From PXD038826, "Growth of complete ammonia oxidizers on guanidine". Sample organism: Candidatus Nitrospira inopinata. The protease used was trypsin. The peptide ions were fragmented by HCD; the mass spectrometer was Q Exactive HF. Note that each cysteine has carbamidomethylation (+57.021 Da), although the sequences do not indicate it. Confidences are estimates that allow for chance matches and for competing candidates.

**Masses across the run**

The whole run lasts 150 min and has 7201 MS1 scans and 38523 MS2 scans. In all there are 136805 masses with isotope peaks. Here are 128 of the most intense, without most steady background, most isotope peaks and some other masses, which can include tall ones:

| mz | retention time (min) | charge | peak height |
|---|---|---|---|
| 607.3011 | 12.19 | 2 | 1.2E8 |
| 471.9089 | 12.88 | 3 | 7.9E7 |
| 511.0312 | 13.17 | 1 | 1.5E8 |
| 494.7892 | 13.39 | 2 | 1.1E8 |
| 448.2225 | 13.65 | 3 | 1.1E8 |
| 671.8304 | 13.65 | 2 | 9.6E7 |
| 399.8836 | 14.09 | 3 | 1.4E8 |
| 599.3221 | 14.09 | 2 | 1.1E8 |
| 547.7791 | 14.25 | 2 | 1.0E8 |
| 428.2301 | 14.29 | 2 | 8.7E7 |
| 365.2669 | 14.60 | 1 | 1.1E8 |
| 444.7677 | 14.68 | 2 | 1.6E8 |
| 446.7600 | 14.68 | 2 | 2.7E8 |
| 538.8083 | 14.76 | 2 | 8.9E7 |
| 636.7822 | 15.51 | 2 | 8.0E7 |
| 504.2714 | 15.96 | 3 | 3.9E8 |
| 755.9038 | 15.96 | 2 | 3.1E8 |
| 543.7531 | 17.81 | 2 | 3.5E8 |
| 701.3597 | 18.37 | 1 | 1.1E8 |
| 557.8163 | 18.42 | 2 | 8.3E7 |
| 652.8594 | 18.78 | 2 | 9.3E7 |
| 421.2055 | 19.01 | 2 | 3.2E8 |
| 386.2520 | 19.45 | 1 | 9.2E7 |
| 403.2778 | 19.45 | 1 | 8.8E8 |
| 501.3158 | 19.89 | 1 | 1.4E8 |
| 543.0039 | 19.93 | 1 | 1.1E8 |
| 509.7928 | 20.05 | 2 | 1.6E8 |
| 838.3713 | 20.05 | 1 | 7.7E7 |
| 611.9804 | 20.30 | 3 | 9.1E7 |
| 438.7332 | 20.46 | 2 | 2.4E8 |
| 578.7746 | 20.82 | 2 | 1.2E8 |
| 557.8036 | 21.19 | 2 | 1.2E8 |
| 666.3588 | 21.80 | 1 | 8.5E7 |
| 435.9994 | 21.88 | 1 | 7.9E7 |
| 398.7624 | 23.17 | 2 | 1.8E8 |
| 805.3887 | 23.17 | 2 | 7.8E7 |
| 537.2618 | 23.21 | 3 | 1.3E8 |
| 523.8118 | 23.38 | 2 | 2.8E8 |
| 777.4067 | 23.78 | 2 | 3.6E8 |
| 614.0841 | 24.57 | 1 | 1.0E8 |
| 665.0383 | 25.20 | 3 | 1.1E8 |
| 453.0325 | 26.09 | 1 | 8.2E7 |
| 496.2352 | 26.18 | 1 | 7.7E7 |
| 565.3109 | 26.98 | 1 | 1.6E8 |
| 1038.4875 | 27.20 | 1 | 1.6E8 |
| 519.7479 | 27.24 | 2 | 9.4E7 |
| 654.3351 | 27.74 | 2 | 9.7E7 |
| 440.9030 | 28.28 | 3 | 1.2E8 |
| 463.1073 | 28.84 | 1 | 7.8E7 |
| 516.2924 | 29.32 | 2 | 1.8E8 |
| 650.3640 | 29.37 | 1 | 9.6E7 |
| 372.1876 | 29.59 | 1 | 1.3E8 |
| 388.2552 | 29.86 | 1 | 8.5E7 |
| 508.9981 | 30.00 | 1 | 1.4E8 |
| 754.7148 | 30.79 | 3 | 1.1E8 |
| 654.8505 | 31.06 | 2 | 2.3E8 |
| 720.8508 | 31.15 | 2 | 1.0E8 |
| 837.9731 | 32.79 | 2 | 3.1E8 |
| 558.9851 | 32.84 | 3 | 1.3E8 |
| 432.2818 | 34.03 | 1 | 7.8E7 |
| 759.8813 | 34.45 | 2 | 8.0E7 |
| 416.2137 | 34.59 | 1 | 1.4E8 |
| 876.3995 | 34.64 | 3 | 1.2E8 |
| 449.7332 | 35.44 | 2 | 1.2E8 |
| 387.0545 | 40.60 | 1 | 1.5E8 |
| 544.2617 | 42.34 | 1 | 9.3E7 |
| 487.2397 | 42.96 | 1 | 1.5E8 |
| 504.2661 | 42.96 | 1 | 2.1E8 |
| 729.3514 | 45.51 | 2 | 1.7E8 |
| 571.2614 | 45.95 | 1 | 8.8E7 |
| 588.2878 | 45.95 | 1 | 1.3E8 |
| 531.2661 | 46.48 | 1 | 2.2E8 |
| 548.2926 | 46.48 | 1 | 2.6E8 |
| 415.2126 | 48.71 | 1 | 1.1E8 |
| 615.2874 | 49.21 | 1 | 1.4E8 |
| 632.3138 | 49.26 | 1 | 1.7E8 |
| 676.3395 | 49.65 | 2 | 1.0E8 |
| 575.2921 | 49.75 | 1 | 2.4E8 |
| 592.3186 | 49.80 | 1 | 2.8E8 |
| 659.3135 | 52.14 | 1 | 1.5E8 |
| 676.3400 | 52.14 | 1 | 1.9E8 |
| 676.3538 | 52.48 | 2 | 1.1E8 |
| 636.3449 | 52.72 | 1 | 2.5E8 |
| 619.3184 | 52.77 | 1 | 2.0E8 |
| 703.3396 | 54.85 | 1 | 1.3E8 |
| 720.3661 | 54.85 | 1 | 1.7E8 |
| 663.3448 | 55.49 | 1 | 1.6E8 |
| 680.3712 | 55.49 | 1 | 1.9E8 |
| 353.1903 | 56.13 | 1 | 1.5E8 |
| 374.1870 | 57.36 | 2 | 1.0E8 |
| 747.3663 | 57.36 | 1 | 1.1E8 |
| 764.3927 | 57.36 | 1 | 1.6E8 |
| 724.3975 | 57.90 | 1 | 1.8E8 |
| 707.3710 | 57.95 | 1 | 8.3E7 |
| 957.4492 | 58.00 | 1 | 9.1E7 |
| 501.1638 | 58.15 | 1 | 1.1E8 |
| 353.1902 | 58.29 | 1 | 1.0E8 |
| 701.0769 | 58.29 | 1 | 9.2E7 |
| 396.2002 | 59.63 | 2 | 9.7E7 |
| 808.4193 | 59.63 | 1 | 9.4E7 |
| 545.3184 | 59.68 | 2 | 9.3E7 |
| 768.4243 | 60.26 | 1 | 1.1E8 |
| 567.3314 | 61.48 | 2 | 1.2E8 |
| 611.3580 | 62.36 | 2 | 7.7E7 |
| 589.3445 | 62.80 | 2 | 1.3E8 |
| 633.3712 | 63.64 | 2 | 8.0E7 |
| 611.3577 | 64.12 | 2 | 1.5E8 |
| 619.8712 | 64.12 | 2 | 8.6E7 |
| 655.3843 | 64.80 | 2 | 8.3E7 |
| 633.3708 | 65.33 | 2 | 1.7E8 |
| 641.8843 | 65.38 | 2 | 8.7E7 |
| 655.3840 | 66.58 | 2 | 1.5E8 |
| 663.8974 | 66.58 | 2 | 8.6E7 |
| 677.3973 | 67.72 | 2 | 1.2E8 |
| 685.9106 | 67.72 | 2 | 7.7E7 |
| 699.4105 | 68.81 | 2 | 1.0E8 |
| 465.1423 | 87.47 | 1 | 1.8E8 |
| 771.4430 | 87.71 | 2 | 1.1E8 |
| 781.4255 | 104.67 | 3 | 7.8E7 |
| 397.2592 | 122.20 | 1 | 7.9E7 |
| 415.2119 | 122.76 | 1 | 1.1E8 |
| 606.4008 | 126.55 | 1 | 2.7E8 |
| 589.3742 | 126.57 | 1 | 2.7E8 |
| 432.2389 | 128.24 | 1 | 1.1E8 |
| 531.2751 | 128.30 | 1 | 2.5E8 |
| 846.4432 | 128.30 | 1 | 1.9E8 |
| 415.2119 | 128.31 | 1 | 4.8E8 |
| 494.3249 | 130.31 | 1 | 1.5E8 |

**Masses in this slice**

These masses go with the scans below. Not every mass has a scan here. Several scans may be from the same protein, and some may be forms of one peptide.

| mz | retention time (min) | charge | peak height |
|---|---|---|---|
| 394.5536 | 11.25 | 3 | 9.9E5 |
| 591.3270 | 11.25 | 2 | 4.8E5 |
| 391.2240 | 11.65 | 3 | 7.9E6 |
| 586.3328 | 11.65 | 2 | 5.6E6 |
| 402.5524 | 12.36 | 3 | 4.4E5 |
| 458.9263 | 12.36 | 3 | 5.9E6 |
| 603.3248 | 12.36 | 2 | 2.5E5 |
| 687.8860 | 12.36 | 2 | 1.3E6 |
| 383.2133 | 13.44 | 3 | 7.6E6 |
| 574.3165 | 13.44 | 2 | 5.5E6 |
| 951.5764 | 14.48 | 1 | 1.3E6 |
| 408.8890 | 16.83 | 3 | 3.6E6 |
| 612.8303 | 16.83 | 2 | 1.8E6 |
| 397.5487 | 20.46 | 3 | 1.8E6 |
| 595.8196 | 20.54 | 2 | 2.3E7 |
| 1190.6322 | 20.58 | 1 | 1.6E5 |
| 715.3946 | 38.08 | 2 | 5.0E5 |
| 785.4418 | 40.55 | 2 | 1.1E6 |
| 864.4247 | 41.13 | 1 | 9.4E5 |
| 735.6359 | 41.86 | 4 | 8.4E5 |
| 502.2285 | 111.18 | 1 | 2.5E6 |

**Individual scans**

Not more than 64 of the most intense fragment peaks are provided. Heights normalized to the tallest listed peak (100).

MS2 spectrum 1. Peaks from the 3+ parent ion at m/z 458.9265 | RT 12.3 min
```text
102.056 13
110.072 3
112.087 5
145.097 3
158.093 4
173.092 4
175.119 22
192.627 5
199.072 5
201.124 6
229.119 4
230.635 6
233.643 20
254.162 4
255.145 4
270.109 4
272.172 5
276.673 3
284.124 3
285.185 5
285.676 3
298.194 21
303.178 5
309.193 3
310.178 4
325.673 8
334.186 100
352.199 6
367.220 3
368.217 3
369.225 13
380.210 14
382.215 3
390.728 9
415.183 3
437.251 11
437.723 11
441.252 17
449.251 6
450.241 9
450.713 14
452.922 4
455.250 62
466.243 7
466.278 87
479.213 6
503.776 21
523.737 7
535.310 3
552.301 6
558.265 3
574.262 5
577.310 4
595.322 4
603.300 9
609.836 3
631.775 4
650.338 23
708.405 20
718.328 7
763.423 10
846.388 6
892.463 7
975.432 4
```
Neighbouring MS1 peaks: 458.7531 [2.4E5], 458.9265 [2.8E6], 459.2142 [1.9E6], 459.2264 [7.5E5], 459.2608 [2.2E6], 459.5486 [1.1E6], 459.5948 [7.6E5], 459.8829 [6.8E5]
Potential peptides:
1. ARRPADLEPPPR (confidence 0.99)
Protein: Transcriptional regulator, LuxR family (NITINOP_1144, A0A0S4KP28, Candidatus Nitrospira)
Matched peaks: 334.19 is b6(2+); 466.28 is y4; 455.25 is b8(2+); 650.34 is b6-NH3; 175.12 is y1; 503.78 is b9(2+); 708.41 is y6; 233.64 is y4(2+); 102.06 is immonium E; 369.23 is y3; 763.42 is b7-NH3; 390.73 is b7(2+); 325.67 is b6-NH3(2+); 892.46 is b8-NH3; 552.30 is b10(2+); 352.20 is y3-NH3; 449.25 is y4-NH3; 192.63 is b3(2+); 272.17 is y2; 112.09 is immonium R-NH3; 452.92 is parent-H2O(3+); 255.15 is y2-NH3; 577.31 is y5-H2O; 254.16 is y2-H2O; 158.09 is y1-NH3; 595.32 is y5; 535.31 is b5-NH3; 367.22 is b3-NH3; 382.22 is b7-NH3(2+); 284.12 is internal PAD; 276.67 is b5(2+)
Probable co-eluting peptide: IDTAEQDHYAGR/3 at m/z 459.21, with 229.12 is b2; 303.18 is y3; 466.24 is y4; 603.30 is y5; 718.33 is y6; 846.39 is y7; 975.43 is y8

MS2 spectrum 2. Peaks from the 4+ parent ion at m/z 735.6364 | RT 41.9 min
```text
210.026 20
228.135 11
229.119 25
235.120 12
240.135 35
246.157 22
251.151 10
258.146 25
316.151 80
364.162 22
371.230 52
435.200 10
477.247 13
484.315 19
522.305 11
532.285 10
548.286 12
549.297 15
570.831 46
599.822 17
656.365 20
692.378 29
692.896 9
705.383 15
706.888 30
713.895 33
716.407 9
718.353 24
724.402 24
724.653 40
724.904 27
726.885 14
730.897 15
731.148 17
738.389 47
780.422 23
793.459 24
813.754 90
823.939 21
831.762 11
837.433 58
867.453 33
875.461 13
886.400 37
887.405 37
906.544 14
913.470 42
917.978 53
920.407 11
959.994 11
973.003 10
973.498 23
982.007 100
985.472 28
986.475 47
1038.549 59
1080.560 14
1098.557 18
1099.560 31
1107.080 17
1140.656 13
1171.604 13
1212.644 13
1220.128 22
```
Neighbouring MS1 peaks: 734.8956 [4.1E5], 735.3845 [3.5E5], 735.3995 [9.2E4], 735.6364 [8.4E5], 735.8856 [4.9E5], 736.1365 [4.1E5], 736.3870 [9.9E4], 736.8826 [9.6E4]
Potential peptides:
1. SLDIAPEHIQTSSFTITPQYRPSPPR isolated at M+1 (confidence 0.99)
Protein: 26 kDa periplasmic immunogenic protein (NITINOP_3316, A0A0S4KY84, Candidatus Nitrospira)
Matched peaks: 982.01 is y17(2+); 813.75 is y21(3+); 316.15 is b3; 1038.55 is y18(2+); 837.43 is y22(3+); 917.98 is y16(2+); 738.39 is y19(3+); 913.47 is y24(3+); 867.45 is y15(2+); 706.89 is y12(2+); 229.12 is internal LD; 973.50 is y17-NH3(2+); 780.42 is y13(2+); 1220.13 is y21(2+); 364.16 is internal PEH; 823.94 is y14(2+); 656.37 is y11(2+); 1098.56 is y19-NH3(2+); 599.82 is y10(2+); 1107.08 is y19(2+); 549.30 is y9(2+); 1080.56 is y9-NH3; 477.25 is internal PEHI; 1171.60 is y20(2+); 251.15 is internal HI; 973.00 is y17-H2O(2+); 435.20 is internal APEH

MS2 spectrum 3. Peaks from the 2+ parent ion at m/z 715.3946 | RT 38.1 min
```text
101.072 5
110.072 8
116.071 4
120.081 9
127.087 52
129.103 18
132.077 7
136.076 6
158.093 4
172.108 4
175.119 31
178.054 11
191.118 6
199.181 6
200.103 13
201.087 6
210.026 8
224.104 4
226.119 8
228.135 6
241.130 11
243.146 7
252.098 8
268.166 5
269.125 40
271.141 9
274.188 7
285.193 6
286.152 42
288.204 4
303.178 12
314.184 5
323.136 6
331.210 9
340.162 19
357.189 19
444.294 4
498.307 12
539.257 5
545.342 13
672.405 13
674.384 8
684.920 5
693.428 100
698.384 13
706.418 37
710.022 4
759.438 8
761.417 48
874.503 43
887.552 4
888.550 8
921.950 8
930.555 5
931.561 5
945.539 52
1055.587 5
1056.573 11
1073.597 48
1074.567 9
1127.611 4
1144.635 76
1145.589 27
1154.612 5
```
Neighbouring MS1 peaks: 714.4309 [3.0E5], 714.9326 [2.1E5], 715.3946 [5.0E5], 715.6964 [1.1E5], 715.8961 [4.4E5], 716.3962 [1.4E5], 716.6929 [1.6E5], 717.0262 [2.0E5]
Potential peptides:
1. NK[Carbamyl]AQALSETLGVR (confidence 0.70)
2. [Carbamyl]-NKAQALSETLGVR (confidence 0.20)
Protein: 26 kDa periplasmic immunogenic protein (NITINOP_3316, A0A0S4KY84, Candidatus Nitrospira)
Matched peaks (top candidate): 1144.64 is y11; 945.54 is y9; 761.42 is y7; 1073.60 is y10; 874.50 is y8; 286.15 is b2; 269.13 is b2-NH3; 175.12 is y1; 340.16 is b3-NH3; 357.19 is b3; 200.10 is internal AQ; 545.34 is y5; 1056.57 is y10-NH3; 271.14 is internal AQA; 331.21 is y3; 674.38 is y6; 274.19 is y2; 243.15 is internal K[Carbamyl]A; 314.18 is y3-NH3; 539.26 is b5-NH3; 101.07 is immonium Q; 1055.59 is y10-H2O; 158.09 is y1-NH3; 444.29 is y4; 172.11 is internal AQ-CO; 1127.61 is y11-NH3

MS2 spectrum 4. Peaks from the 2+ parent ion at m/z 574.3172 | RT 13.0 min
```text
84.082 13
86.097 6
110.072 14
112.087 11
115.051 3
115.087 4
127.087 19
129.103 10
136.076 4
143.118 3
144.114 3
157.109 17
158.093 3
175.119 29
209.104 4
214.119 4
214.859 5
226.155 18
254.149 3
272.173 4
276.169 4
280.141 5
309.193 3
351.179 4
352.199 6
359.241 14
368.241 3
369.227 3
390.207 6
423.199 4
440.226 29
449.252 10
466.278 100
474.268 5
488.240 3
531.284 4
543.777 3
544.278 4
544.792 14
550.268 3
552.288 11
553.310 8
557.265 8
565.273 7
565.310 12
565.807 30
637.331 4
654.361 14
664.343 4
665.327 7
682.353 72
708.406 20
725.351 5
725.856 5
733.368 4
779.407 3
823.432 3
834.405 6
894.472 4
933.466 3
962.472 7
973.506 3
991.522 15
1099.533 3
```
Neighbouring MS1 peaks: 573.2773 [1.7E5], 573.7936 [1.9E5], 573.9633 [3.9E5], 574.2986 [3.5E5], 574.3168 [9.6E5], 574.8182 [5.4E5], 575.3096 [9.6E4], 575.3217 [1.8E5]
Compared with scan 1, the neutral mass is about 227.14 Da lighter. The peaks in common include that scan's y1, y2, y3, y4 and y6. Shifted by that mass, divided by the ion's charge: that scan's b9(2+) to 390.21 (b7(2+) here).
Potential peptides:
1. RPADLEPPPR (confidence 0.99)
Protein: Transcriptional regulator, LuxR family (NITINOP_1144, A0A0S4KP28, Candidatus Nitrospira)
Matched peaks: 466.28 is y4; 682.35 is b6; 565.81 is parent-NH3(2+); 440.23 is b4; 175.12 is y1; 708.41 is y6; 157.11 is y1-H2O; 991.52 is y9; 654.36 is a6; 565.31 is parent-H2O(2+); 112.09 is immonium R-NH3; 449.25 is y4-NH3; 553.31 is b5; 665.33 is b6-NH3; 352.20 is y3-NH3; 390.21 is b7(2+); 86.10 is immonium L/I; 423.20 is b4-NH3; 272.17 is y2; 664.34 is b6-H2O; 894.47 is y8; 823.43 is y7; 779.41 is b7; 369.23 is y3; 158.09 is y1-NH3; 973.51 is b9

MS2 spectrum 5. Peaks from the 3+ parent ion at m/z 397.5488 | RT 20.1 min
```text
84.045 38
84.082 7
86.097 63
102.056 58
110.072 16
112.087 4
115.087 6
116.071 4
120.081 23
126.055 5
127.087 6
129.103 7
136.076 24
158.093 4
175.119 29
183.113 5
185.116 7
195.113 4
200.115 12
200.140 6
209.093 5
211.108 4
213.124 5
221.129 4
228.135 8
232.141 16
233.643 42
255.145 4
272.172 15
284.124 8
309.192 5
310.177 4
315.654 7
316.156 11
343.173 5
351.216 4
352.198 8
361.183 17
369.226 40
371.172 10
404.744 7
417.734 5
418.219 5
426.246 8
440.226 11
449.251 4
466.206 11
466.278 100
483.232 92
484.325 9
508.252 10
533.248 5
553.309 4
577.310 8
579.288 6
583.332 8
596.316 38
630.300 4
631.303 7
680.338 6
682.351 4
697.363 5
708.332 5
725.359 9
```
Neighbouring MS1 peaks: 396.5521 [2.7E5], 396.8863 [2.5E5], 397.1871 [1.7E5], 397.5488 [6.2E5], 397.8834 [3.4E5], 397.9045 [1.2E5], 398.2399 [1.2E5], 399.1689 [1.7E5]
Relative to scan 4, this peptide measures about 43.00 Da heavier. Recurring here: that scan's y1, y2, y3 and y4. Shifted by that mass: scan 4's b4 to 483.23, b5 to 596.32, b6 to 725.36.
Potential peptides:
1. [Carbamyl]-RPADLEPPPR (confidence 0.85)
2. none of these (confidence 0.15)
Protein: Transcriptional regulator, LuxR family (NITINOP_1144, A0A0S4KP28, Candidatus Nitrospira)
Matched peaks: 466.28 is y4; 483.23 is b4; 86.10 is immonium L/I; 102.06 is immonium E; 233.64 is y4(2+); 369.23 is y3; 596.32 is b5; 84.05 is immonium E-H2O; 175.12 is y1; 272.17 is y2; 200.12 is b1; 466.21 is b4-NH3; 725.36 is b6; 352.20 is y3-NH3; 284.12 is internal PAD; 577.31 is y5-H2O; 185.12 is y3(2+); 579.29 is b5-NH3; 697.36 is a6; 708.33 is b6-NH3; 255.15 is y2-NH3; 112.09 is immonium R-NH3; 449.25 is y4-NH3; 195.11 is internal PP; 158.09 is y1-NH3; 351.22 is y3-H2O

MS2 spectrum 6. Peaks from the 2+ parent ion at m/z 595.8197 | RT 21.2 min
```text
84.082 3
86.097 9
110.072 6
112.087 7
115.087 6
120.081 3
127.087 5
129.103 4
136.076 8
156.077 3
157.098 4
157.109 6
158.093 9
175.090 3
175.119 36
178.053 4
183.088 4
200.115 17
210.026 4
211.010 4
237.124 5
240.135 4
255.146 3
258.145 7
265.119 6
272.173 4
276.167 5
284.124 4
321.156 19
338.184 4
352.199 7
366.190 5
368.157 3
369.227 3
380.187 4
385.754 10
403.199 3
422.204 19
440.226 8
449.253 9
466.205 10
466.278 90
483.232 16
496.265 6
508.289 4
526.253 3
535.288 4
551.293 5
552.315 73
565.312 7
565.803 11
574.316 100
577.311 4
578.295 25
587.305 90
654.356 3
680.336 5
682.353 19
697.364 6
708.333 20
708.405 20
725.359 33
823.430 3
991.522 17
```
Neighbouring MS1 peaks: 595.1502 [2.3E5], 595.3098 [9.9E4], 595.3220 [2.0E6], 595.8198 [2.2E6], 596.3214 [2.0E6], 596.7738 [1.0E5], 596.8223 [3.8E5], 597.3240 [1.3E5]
Same neutral mass as scan 5, in a different charge state. The peaks in common include that scan's b1, b4, b6, y1, y2, y3 and y4.
Potential peptides:
1. [Carbamyl]-RPADLEPPPR (confidence 0.85)
2. none of these (confidence 0.15)
Protein: Transcriptional regulator, LuxR family (NITINOP_1144, A0A0S4KP28, Candidatus Nitrospira)
Matched peaks: 587.31 is parent-NH3(2+); 466.28 is y4; 175.12 is y1; 725.36 is b6; 708.33 is b6-NH3; 708.41 is y6; 200.12 is b1; 991.52 is y9; 483.23 is b4; 466.21 is b4-NH3; 158.09 is y1-NH3; 449.25 is y4-NH3; 86.10 is immonium L/I; 112.09 is immonium R-NH3; 352.20 is y3-NH3; 157.11 is y1-H2O; 697.36 is a6; 496.27 is y9(2+); 577.31 is y5-H2O; 284.12 is internal PAD; 272.17 is y2; 526.25 is internal PADLE; 369.23 is y3; 823.43 is y7; 403.20 is b7-NH3(2+); 255.15 is y2-NH3

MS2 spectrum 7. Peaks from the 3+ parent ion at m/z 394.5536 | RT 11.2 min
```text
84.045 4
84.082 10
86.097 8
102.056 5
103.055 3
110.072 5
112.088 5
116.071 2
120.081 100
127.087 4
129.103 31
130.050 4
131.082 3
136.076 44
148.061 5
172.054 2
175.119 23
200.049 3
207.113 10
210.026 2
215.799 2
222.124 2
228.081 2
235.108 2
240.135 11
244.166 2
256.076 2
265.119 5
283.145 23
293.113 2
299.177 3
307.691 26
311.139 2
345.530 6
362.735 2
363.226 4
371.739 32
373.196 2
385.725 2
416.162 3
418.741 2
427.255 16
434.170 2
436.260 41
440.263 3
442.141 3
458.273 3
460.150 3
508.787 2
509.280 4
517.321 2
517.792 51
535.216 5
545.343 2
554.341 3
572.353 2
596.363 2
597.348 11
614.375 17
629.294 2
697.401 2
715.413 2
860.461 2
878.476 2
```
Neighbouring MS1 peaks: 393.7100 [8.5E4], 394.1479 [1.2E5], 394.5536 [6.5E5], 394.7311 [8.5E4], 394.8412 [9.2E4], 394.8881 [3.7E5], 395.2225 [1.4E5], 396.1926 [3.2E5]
Potential peptides:
1. FYEKPSVRR (confidence 0.99)
Protein: Small ribosomal subunit protein bS21 (rpsU, A0A0S4KTV7, Candidatus Nitrospira)
Matched peaks: 120.08 is immonium F; 517.79 is y8(2+); 136.08 is immonium Y; 436.26 is y7(2+); 371.74 is y6(2+); 307.69 is y5(2+); 283.15 is a2; 175.12 is y1; 614.38 is y5; 427.26 is y7-H2O(2+); 597.35 is y5-NH3; 84.08 is immonium K-NH3; 345.53 is y8(3+); 112.09 is immonium R-NH3; 265.12 is internal YE-CO; 102.06 is immonium E; 509.28 is y8-NH3(2+); 363.23 is y6-NH3(2+); 84.05 is immonium E-H2O; 299.18 is y5-NH3(2+); 440.26 is internal PSVR; 311.14 is b2; 293.11 is internal YE; 362.74 is y6-H2O(2+); 517.32 is y4; 508.79 is y8-H2O(2+); 596.36 is y5-H2O

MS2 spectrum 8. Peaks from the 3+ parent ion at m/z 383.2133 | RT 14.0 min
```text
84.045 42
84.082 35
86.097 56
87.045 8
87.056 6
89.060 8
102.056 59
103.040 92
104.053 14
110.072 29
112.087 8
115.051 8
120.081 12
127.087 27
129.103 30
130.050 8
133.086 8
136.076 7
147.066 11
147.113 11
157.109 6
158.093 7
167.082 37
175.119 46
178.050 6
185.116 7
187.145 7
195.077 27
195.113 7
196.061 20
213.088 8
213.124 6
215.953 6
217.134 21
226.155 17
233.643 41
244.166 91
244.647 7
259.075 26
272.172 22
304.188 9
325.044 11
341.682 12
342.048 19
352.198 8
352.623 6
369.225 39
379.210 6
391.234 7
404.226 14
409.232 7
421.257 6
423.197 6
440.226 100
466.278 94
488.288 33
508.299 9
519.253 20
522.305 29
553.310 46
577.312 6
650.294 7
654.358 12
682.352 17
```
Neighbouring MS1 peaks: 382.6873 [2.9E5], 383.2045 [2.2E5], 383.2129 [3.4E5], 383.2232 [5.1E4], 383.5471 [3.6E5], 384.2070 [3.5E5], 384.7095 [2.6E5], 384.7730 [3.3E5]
Same neutral mass as scan 4, at another charge. The peaks in common include scan 4's b4, b5, b6, y1, y2, y3 and y4.
Potential peptides:
1. RPADLEPPPR (confidence 0.99)
Protein: Transcriptional regulator, LuxR family (NITINOP_1144, A0A0S4KP28, Candidatus Nitrospira)
Matched peaks: 440.23 is b4; 466.28 is y4; 102.06 is immonium E; 86.10 is immonium L/I; 553.31 is b5; 175.12 is y1; 84.05 is immonium E-H2O; 233.64 is y4(2+); 369.23 is y3; 272.17 is y2; 682.35 is b6; 341.68 is b6(2+); 654.36 is a6; 352.20 is y3-NH3; 112.09 is immonium R-NH3; 185.12 is y3(2+); 158.09 is y1-NH3; 577.31 is y5-H2O; 157.11 is y1-H2O; 423.20 is b4-NH3

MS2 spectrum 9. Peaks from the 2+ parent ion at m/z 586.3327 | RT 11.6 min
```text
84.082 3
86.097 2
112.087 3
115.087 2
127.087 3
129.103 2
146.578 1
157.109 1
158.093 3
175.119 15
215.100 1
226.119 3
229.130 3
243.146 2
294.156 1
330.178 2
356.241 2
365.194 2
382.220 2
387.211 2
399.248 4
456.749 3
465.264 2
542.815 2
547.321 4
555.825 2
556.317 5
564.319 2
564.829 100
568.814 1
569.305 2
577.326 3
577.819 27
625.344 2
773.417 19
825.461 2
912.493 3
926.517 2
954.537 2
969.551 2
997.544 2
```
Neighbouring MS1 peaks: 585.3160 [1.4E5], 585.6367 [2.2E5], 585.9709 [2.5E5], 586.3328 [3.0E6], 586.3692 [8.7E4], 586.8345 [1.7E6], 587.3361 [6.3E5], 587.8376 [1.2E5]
Potential peptides:
1. AK[Carbamyl]RPESLTAR (confidence 0.75)
2. [Carbamyl]-AKRPESLTAR (confidence 0.15)
Protein: Transcriptional regulator, LuxR family (NITINOP_1144, A0A0S4KP28, Candidatus Nitrospira)
Matched peaks (top candidate): 577.82 is parent-NH3(2+); 773.42 is y7; 175.12 is y1; 547.32 is y5; 399.25 is b3; 112.09 is immonium R-NH3; 912.49 is y8-NH3; 158.09 is y1-NH3; 229.13 is y2-NH3; 456.75 is y8-NH3(2+); 226.12 is b2-NH3; 577.33 is parent-H2O(2+); 387.21 is y7(2+); 997.54 is b9; 969.55 is a9; 243.15 is b2; 825.46 is b7; 465.26 is y8(2+); 926.52 is b8; 625.34 is b5; 330.18 is y3-NH3; 86.10 is immonium L/I; 382.22 is b3-NH3; 157.11 is y1-H2O

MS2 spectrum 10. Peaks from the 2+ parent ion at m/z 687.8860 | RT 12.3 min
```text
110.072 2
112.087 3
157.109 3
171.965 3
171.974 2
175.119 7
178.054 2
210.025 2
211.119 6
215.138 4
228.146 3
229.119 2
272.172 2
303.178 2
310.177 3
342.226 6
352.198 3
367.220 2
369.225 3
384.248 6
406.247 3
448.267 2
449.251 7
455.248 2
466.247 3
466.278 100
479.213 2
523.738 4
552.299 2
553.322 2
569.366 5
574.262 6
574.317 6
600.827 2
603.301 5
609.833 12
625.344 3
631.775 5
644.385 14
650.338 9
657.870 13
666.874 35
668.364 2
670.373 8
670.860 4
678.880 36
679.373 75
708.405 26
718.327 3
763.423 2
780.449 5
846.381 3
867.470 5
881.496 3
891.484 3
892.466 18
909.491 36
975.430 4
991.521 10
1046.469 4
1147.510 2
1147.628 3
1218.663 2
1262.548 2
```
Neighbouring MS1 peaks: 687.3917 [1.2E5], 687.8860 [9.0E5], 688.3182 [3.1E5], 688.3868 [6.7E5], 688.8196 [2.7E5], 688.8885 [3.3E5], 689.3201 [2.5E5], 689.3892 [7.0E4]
Same neutral mass as scan 1, at another charge and at about the same time. Shared peaks include scan 1's b8(2+), b10(2+), y1, y2, y3, y4 and y6.
Potential peptides:
1. ARRPADLEPPPR (confidence 0.99)
Protein: Transcriptional regulator, LuxR family (NITINOP_1144, A0A0S4KP28, Candidatus Nitrospira)
Matched peaks: 466.28 is y4; 679.37 is parent-NH3(2+); 909.49 is b8; 678.88 is parent-H2O(2+); 708.41 is y6; 892.47 is b8-NH3; 991.52 is y9; 650.34 is b6-NH3; 175.12 is y1; 449.25 is y4-NH3; 384.25 is b3; 211.12 is b2-NH3; 574.32 is y10(2+); 780.45 is b7; 228.15 is b2; 891.48 is b8-H2O; 1147.63 is y10; 157.11 is y1-H2O; 881.50 is a8; 352.20 is y3-NH3; 369.23 is y3; 112.09 is immonium R-NH3; 272.17 is y2; 552.30 is b10(2+); 367.22 is b3-NH3; 448.27 is y4-H2O; 763.42 is b7-NH3; 455.25 is b8(2+); 600.83 is b11(2+)
Probable co-eluting peptide: IDTAEQDHYAGR/2 at m/z 688.32, with 229.12 is b2; 303.18 is y3; 603.30 is y5; 718.33 is y6; 846.38 is y7; 975.43 is y8; 1046.47 is y9; 1147.51 is y10; 1262.55 is y11

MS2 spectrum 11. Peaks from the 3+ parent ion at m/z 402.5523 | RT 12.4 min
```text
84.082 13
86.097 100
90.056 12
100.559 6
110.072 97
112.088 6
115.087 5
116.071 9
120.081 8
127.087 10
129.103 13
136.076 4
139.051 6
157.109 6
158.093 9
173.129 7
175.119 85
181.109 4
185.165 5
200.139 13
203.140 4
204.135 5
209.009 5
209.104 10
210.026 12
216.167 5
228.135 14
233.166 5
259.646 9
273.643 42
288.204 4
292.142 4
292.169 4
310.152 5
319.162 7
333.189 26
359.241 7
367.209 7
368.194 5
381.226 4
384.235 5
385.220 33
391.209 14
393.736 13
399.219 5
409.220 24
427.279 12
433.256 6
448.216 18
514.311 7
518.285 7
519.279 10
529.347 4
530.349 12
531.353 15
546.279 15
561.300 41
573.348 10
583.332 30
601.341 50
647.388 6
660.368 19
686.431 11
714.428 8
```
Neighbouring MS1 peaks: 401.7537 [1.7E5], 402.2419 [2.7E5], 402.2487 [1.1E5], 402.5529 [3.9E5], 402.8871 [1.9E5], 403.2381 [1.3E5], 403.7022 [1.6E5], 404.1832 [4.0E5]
Potential peptides:
1. HATVHVLDASR (confidence 0.99)
Protein: Methionine synthase (metH, A0A0S4KU67, Candidatus Nitrospira)
Matched peaks: 86.10 is immonium L/I; 110.07 is immonium H; 175.12 is y1; 273.64 is b5(2+); 561.30 is y5; 333.19 is y3; 409.22 is b4; 660.37 is y6; 448.22 is y4; 546.28 is b5; 391.21 is b4-H2O; 209.10 is b2; 158.09 is y1-NH3; 518.29 is a5; 112.09 is immonium R-NH3; 157.11 is y1-H2O; 310.15 is b3; 399.22 is y7(2+); 381.23 is a4; 181.11 is a2; 292.14 is b3-H2O

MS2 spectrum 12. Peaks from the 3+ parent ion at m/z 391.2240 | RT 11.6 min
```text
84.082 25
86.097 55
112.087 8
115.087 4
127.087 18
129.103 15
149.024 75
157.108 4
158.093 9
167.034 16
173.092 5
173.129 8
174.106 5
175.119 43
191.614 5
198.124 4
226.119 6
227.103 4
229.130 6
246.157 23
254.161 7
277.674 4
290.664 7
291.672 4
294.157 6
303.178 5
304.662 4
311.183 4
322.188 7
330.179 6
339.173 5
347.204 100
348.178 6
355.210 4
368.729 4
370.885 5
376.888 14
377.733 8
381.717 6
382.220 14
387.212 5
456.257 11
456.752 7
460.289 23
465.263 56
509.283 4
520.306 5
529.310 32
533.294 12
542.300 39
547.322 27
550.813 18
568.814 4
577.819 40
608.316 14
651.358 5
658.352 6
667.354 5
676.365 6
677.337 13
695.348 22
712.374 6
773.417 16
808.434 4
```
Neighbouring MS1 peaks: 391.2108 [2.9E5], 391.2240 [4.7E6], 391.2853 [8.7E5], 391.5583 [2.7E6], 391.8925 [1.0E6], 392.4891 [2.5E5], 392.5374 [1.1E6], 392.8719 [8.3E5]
Potential peptides:
1. AK[Carbamyl]RPESLTAR (confidence 0.70)
2. [Carbamyl]-AKRPESLTAR (confidence 0.20)
Protein: Transcriptional regulator, LuxR family (NITINOP_1144, A0A0S4KP28, Candidatus Nitrospira)
Matched peaks (top candidate): 347.20 is y3; 465.26 is y8(2+); 86.10 is immonium L/I; 175.12 is y1; 542.30 is y9-NH3(2+); 529.31 is y5-H2O; 547.32 is y5; 460.29 is y4; 246.16 is y2; 695.35 is b6-NH3; 550.81 is y9(2+); 773.42 is y7; 382.22 is b3-NH3; 608.32 is b5-NH3; 456.26 is y8-H2O(2+); 158.09 is y1-NH3; 112.09 is immonium R-NH3; 254.16 is internal RP; 456.75 is y8-NH3(2+); 658.35 is y6-H2O; 330.18 is y3-NH3; 712.37 is b6; 348.18 is b6-NH3(2+); 229.13 is y2-NH3; 226.12 is b2-NH3; 676.37 is y6; 174.11 is y3(2+); 387.21 is y7(2+); 191.61 is b3-NH3(2+); 173.09 is internal TA; 227.10 is internal PE; 808.43 is b7-NH3; 157.11 is y1-H2O; 304.66 is b5-NH3(2+)

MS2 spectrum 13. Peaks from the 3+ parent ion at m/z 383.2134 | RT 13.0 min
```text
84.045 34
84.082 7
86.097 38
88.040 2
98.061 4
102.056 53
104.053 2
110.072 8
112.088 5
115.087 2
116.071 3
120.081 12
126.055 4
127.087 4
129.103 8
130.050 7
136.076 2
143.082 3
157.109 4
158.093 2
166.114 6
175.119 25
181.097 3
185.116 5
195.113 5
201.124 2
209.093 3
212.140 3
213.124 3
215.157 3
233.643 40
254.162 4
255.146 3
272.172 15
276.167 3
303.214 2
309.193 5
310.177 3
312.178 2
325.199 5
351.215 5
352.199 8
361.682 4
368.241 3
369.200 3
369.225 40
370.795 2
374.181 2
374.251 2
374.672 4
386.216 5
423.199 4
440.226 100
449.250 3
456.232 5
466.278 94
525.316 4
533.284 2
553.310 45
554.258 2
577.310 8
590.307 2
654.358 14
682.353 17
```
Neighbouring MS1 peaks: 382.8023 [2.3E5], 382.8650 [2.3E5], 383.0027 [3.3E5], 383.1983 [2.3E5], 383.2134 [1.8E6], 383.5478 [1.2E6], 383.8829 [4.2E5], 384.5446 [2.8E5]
The same precursor as scan 8. Recurring here: scan 8's b5, b6, y1, y2, y3, y3(2+), y4 and y4(2+).
Potential peptides:
1. RPADLEPPPR (confidence 0.99)
Protein: Transcriptional regulator, LuxR family (NITINOP_1144, A0A0S4KP28, Candidatus Nitrospira)
Matched peaks: 440.23 is b4; 466.28 is y4; 102.06 is immonium E; 553.31 is b5; 233.64 is y4(2+); 369.23 is y3; 86.10 is immonium L/I; 84.05 is immonium E-H2O; 175.12 is y1; 682.35 is b6; 272.17 is y2; 654.36 is a6; 352.20 is y3-NH3; 577.31 is y5-H2O; 112.09 is immonium R-NH3; 185.12 is y3(2+); 195.11 is internal PP; 351.22 is y3-H2O; 325.20 is b3; 525.32 is a5; 423.20 is b4-NH3; 254.16 is b2; 157.11 is y1-H2O; 449.25 is y4-NH3; 255.15 is y2-NH3; 158.09 is y1-NH3; 88.04 is immonium D

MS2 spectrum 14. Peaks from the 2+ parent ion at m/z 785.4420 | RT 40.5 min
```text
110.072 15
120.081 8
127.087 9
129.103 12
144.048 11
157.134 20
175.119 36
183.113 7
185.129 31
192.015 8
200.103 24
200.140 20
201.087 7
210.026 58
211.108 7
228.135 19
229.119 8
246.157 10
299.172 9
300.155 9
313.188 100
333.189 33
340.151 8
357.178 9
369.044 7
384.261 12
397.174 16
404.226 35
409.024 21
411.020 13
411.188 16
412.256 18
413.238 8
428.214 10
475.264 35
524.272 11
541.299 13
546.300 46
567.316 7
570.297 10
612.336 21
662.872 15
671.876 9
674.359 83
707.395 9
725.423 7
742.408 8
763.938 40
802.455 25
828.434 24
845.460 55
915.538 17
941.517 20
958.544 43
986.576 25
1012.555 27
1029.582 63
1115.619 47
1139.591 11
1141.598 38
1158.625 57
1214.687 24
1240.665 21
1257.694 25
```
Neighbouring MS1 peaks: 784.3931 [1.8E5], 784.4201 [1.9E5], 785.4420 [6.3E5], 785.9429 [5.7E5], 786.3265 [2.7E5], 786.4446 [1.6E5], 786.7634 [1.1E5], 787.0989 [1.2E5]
Potential peptides:
1. LAQVEALK[Carbamyl]QAAASAR (confidence 0.90)
Protein: 26 kDa periplasmic immunogenic protein (NITINOP_3316, A0A0S4KY84, Candidatus Nitrospira)
Matched peaks: 313.19 is b3; 674.36 is y7; 1029.58 is y10; 1158.63 is y11; 845.46 is y8; 546.30 is y6; 958.54 is y9; 1141.60 is y11-NH3; 175.12 is y1; 404.23 is y4; 475.26 is y5; 333.19 is y3; 185.13 is b2; 1012.56 is y10-NH3; 1257.69 is y12; 828.43 is y8-NH3; 200.10 is internal AQ; 1240.67 is y12-NH3; 612.34 is b6; 157.13 is a2; 200.14 is internal QV-CO; 941.52 is y9-NH3; 228.14 is internal QV; 412.26 is b4; 662.87 is b13(2+); 541.30 is b5; 384.26 is a4; 524.27 is b5-NH3; 428.21 is internal AQVE; 246.16 is y2; 299.17 is internal AQV; 300.16 is internal VEA; 357.18 is internal QVE; 413.24 is internal VEAL; 229.12 is internal VE; 725.42 is b7; 201.09 is internal EA; 211.11 is internal VE-H2O

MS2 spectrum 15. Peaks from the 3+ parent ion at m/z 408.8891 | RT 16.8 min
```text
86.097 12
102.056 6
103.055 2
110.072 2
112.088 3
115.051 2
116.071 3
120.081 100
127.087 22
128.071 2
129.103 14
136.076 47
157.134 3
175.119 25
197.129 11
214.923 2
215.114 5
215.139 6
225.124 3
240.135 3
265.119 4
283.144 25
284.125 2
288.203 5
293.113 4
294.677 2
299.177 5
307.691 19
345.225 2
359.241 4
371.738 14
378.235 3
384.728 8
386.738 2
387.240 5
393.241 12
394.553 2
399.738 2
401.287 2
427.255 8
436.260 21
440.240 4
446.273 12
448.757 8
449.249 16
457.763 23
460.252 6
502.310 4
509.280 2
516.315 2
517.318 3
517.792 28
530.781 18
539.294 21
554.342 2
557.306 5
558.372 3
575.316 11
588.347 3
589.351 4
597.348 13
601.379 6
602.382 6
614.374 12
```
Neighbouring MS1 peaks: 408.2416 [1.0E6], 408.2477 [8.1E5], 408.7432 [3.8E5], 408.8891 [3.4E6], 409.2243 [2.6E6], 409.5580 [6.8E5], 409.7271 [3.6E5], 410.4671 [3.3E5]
Against scan 7, this peptide measures about 43.01 Da heavier. Recurring here: that scan's y1, y4, y5 and y5(2+). Shifted by that mass, divided by the ion's charge: scan 7's y6(2+) to 393.24, y7(2+) to 457.76, y8(2+) to 539.29.
Potential peptides:
1. FYEK[Carbamyl]PSVRR (confidence 0.55)
2. [Carbamyl]-FYEKPSVRR (confidence 0.30)
Protein: Small ribosomal subunit protein bS21 (rpsU, A0A0S4KTV7, Candidatus Nitrospira)
Matched peaks (top candidate): 120.08 is immonium F; 136.08 is immonium Y; 175.12 is y1; 283.14 is a2; 457.76 is y7(2+); 539.29 is y8(2+); 307.69 is y5(2+); 530.78 is y8-NH3(2+); 449.25 is y7-NH3(2+); 597.35 is y5-NH3; 614.37 is y5; 393.24 is y6(2+); 384.73 is y6-NH3(2+); 448.76 is y7-H2O(2+); 102.06 is immonium E; 299.18 is y5-NH3(2+); 293.11 is internal YE; 265.12 is internal YE-CO; 517.32 is y4; 112.09 is immonium R-NH3

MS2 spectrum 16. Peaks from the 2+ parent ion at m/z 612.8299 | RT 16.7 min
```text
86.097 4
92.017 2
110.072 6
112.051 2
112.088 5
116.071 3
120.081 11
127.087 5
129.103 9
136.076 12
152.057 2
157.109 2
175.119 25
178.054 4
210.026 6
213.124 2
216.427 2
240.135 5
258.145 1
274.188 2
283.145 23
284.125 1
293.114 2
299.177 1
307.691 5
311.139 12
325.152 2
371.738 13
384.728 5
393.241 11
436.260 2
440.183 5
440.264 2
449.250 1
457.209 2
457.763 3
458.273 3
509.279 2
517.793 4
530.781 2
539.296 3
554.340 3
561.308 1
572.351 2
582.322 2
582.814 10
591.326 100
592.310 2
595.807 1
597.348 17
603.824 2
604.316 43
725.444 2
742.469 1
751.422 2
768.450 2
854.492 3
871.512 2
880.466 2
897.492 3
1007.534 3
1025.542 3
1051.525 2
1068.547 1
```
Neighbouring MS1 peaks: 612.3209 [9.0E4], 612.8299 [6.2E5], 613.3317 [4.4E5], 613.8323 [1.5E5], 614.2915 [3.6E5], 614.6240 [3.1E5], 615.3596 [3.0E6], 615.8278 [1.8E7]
Compared with scan 7, the neutral mass is about 43.01 Da heavier. Shared peaks include that scan's b2, y1 and y5(2+). Moved by the same mass, divided by the ion's charge: scan 7's y6(2+) to 393.24, y7(2+) to 457.76, y8(2+) to 539.30.
Potential peptides:
1. FYEK[Carbamyl]PSVRR (confidence 0.85)
2. none of these (confidence 0.15)
Protein: Small ribosomal subunit protein bS21 (rpsU, A0A0S4KTV7, Candidatus Nitrospira)
Matched peaks: 604.32 is parent-NH3(2+); 175.12 is y1; 283.15 is a2; 597.35 is y5-NH3; 136.08 is immonium Y; 311.14 is b2; 120.08 is immonium F; 393.24 is y6(2+); 384.73 is y6-NH3(2+); 440.18 is b3; 307.69 is y5(2+); 112.09 is immonium R-NH3; 457.76 is y7(2+); 897.49 is y7-NH3; 539.30 is y8(2+); 530.78 is y8-NH3(2+); 440.26 is internal PSVR; 603.82 is parent-H2O(2+); 157.11 is y1-H2O; 293.11 is internal YE; 768.45 is y6-NH3; 299.18 is y5-NH3(2+); 449.25 is y7-NH3(2+)

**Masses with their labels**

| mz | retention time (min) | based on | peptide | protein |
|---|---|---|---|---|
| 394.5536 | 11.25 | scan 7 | FYEKPSVRR | rpsU |
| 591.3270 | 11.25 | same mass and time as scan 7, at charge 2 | FYEKPSVRR | rpsU |
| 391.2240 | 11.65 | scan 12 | AK[Carbamyl]RPESLTAR (site uncertain) | Transcriptional regulator, LuxR family (A0A0S4KP28) |
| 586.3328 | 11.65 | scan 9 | AK[Carbamyl]RPESLTAR (site uncertain) | Transcriptional regulator, LuxR family (A0A0S4KP28) |
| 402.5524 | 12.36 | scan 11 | HATVHVLDASR | metH |
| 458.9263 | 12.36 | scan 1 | ARRPADLEPPPR | Transcriptional regulator, LuxR family (A0A0S4KP28) |
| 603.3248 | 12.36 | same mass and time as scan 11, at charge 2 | HATVHVLDASR | metH |
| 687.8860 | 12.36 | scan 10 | ARRPADLEPPPR | Transcriptional regulator, LuxR family (A0A0S4KP28) |
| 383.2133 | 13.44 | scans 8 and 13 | RPADLEPPPR | Transcriptional regulator, LuxR family (A0A0S4KP28) |
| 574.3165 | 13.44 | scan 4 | RPADLEPPPR | Transcriptional regulator, LuxR family (A0A0S4KP28) |
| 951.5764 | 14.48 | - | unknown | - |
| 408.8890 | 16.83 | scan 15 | FYEK[Carbamyl]PSVRR (site uncertain) | rpsU |
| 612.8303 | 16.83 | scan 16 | FYEK[Carbamyl]PSVRR | rpsU |
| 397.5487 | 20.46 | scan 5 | [Carbamyl]-RPADLEPPPR | Transcriptional regulator, LuxR family (A0A0S4KP28) |
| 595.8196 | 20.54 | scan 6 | [Carbamyl]-RPADLEPPPR | Transcriptional regulator, LuxR family (A0A0S4KP28) |
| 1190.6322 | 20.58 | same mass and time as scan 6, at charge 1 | [Carbamyl]-RPADLEPPPR | Transcriptional regulator, LuxR family (A0A0S4KP28) |
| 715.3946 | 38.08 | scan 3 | NK[Carbamyl]AQALSETLGVR (site uncertain) | 26 kDa periplasmic immunogenic protein (A0A0S4KY84) |
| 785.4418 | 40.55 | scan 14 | LAQVEALK[Carbamyl]QAAASAR | 26 kDa periplasmic immunogenic protein (A0A0S4KY84) |
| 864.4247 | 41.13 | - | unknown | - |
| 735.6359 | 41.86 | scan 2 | SLDIAPEHIQTSSFTITPQYRPSPPR isolated at M+1 | 26 kDa periplasmic immunogenic protein (A0A0S4KY84) |
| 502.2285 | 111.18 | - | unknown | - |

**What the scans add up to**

- Scans 1, 4, 5, 6, 8, 9, 10, 12 and 13: 3 peptides of Transcriptional regulator, LuxR family (NITINOP_1144, A0A0S4KP28, Candidatus Nitrospira). These scans cover residues 10-31 of its 91 residues.
- Scans 2, 3 and 14: 3 peptides of 26 kDa periplasmic immunogenic protein (NITINOP_3316, A0A0S4KY84, Candidatus Nitrospira). These scans cover residues 78-103 and 160-187 of its 243 residues.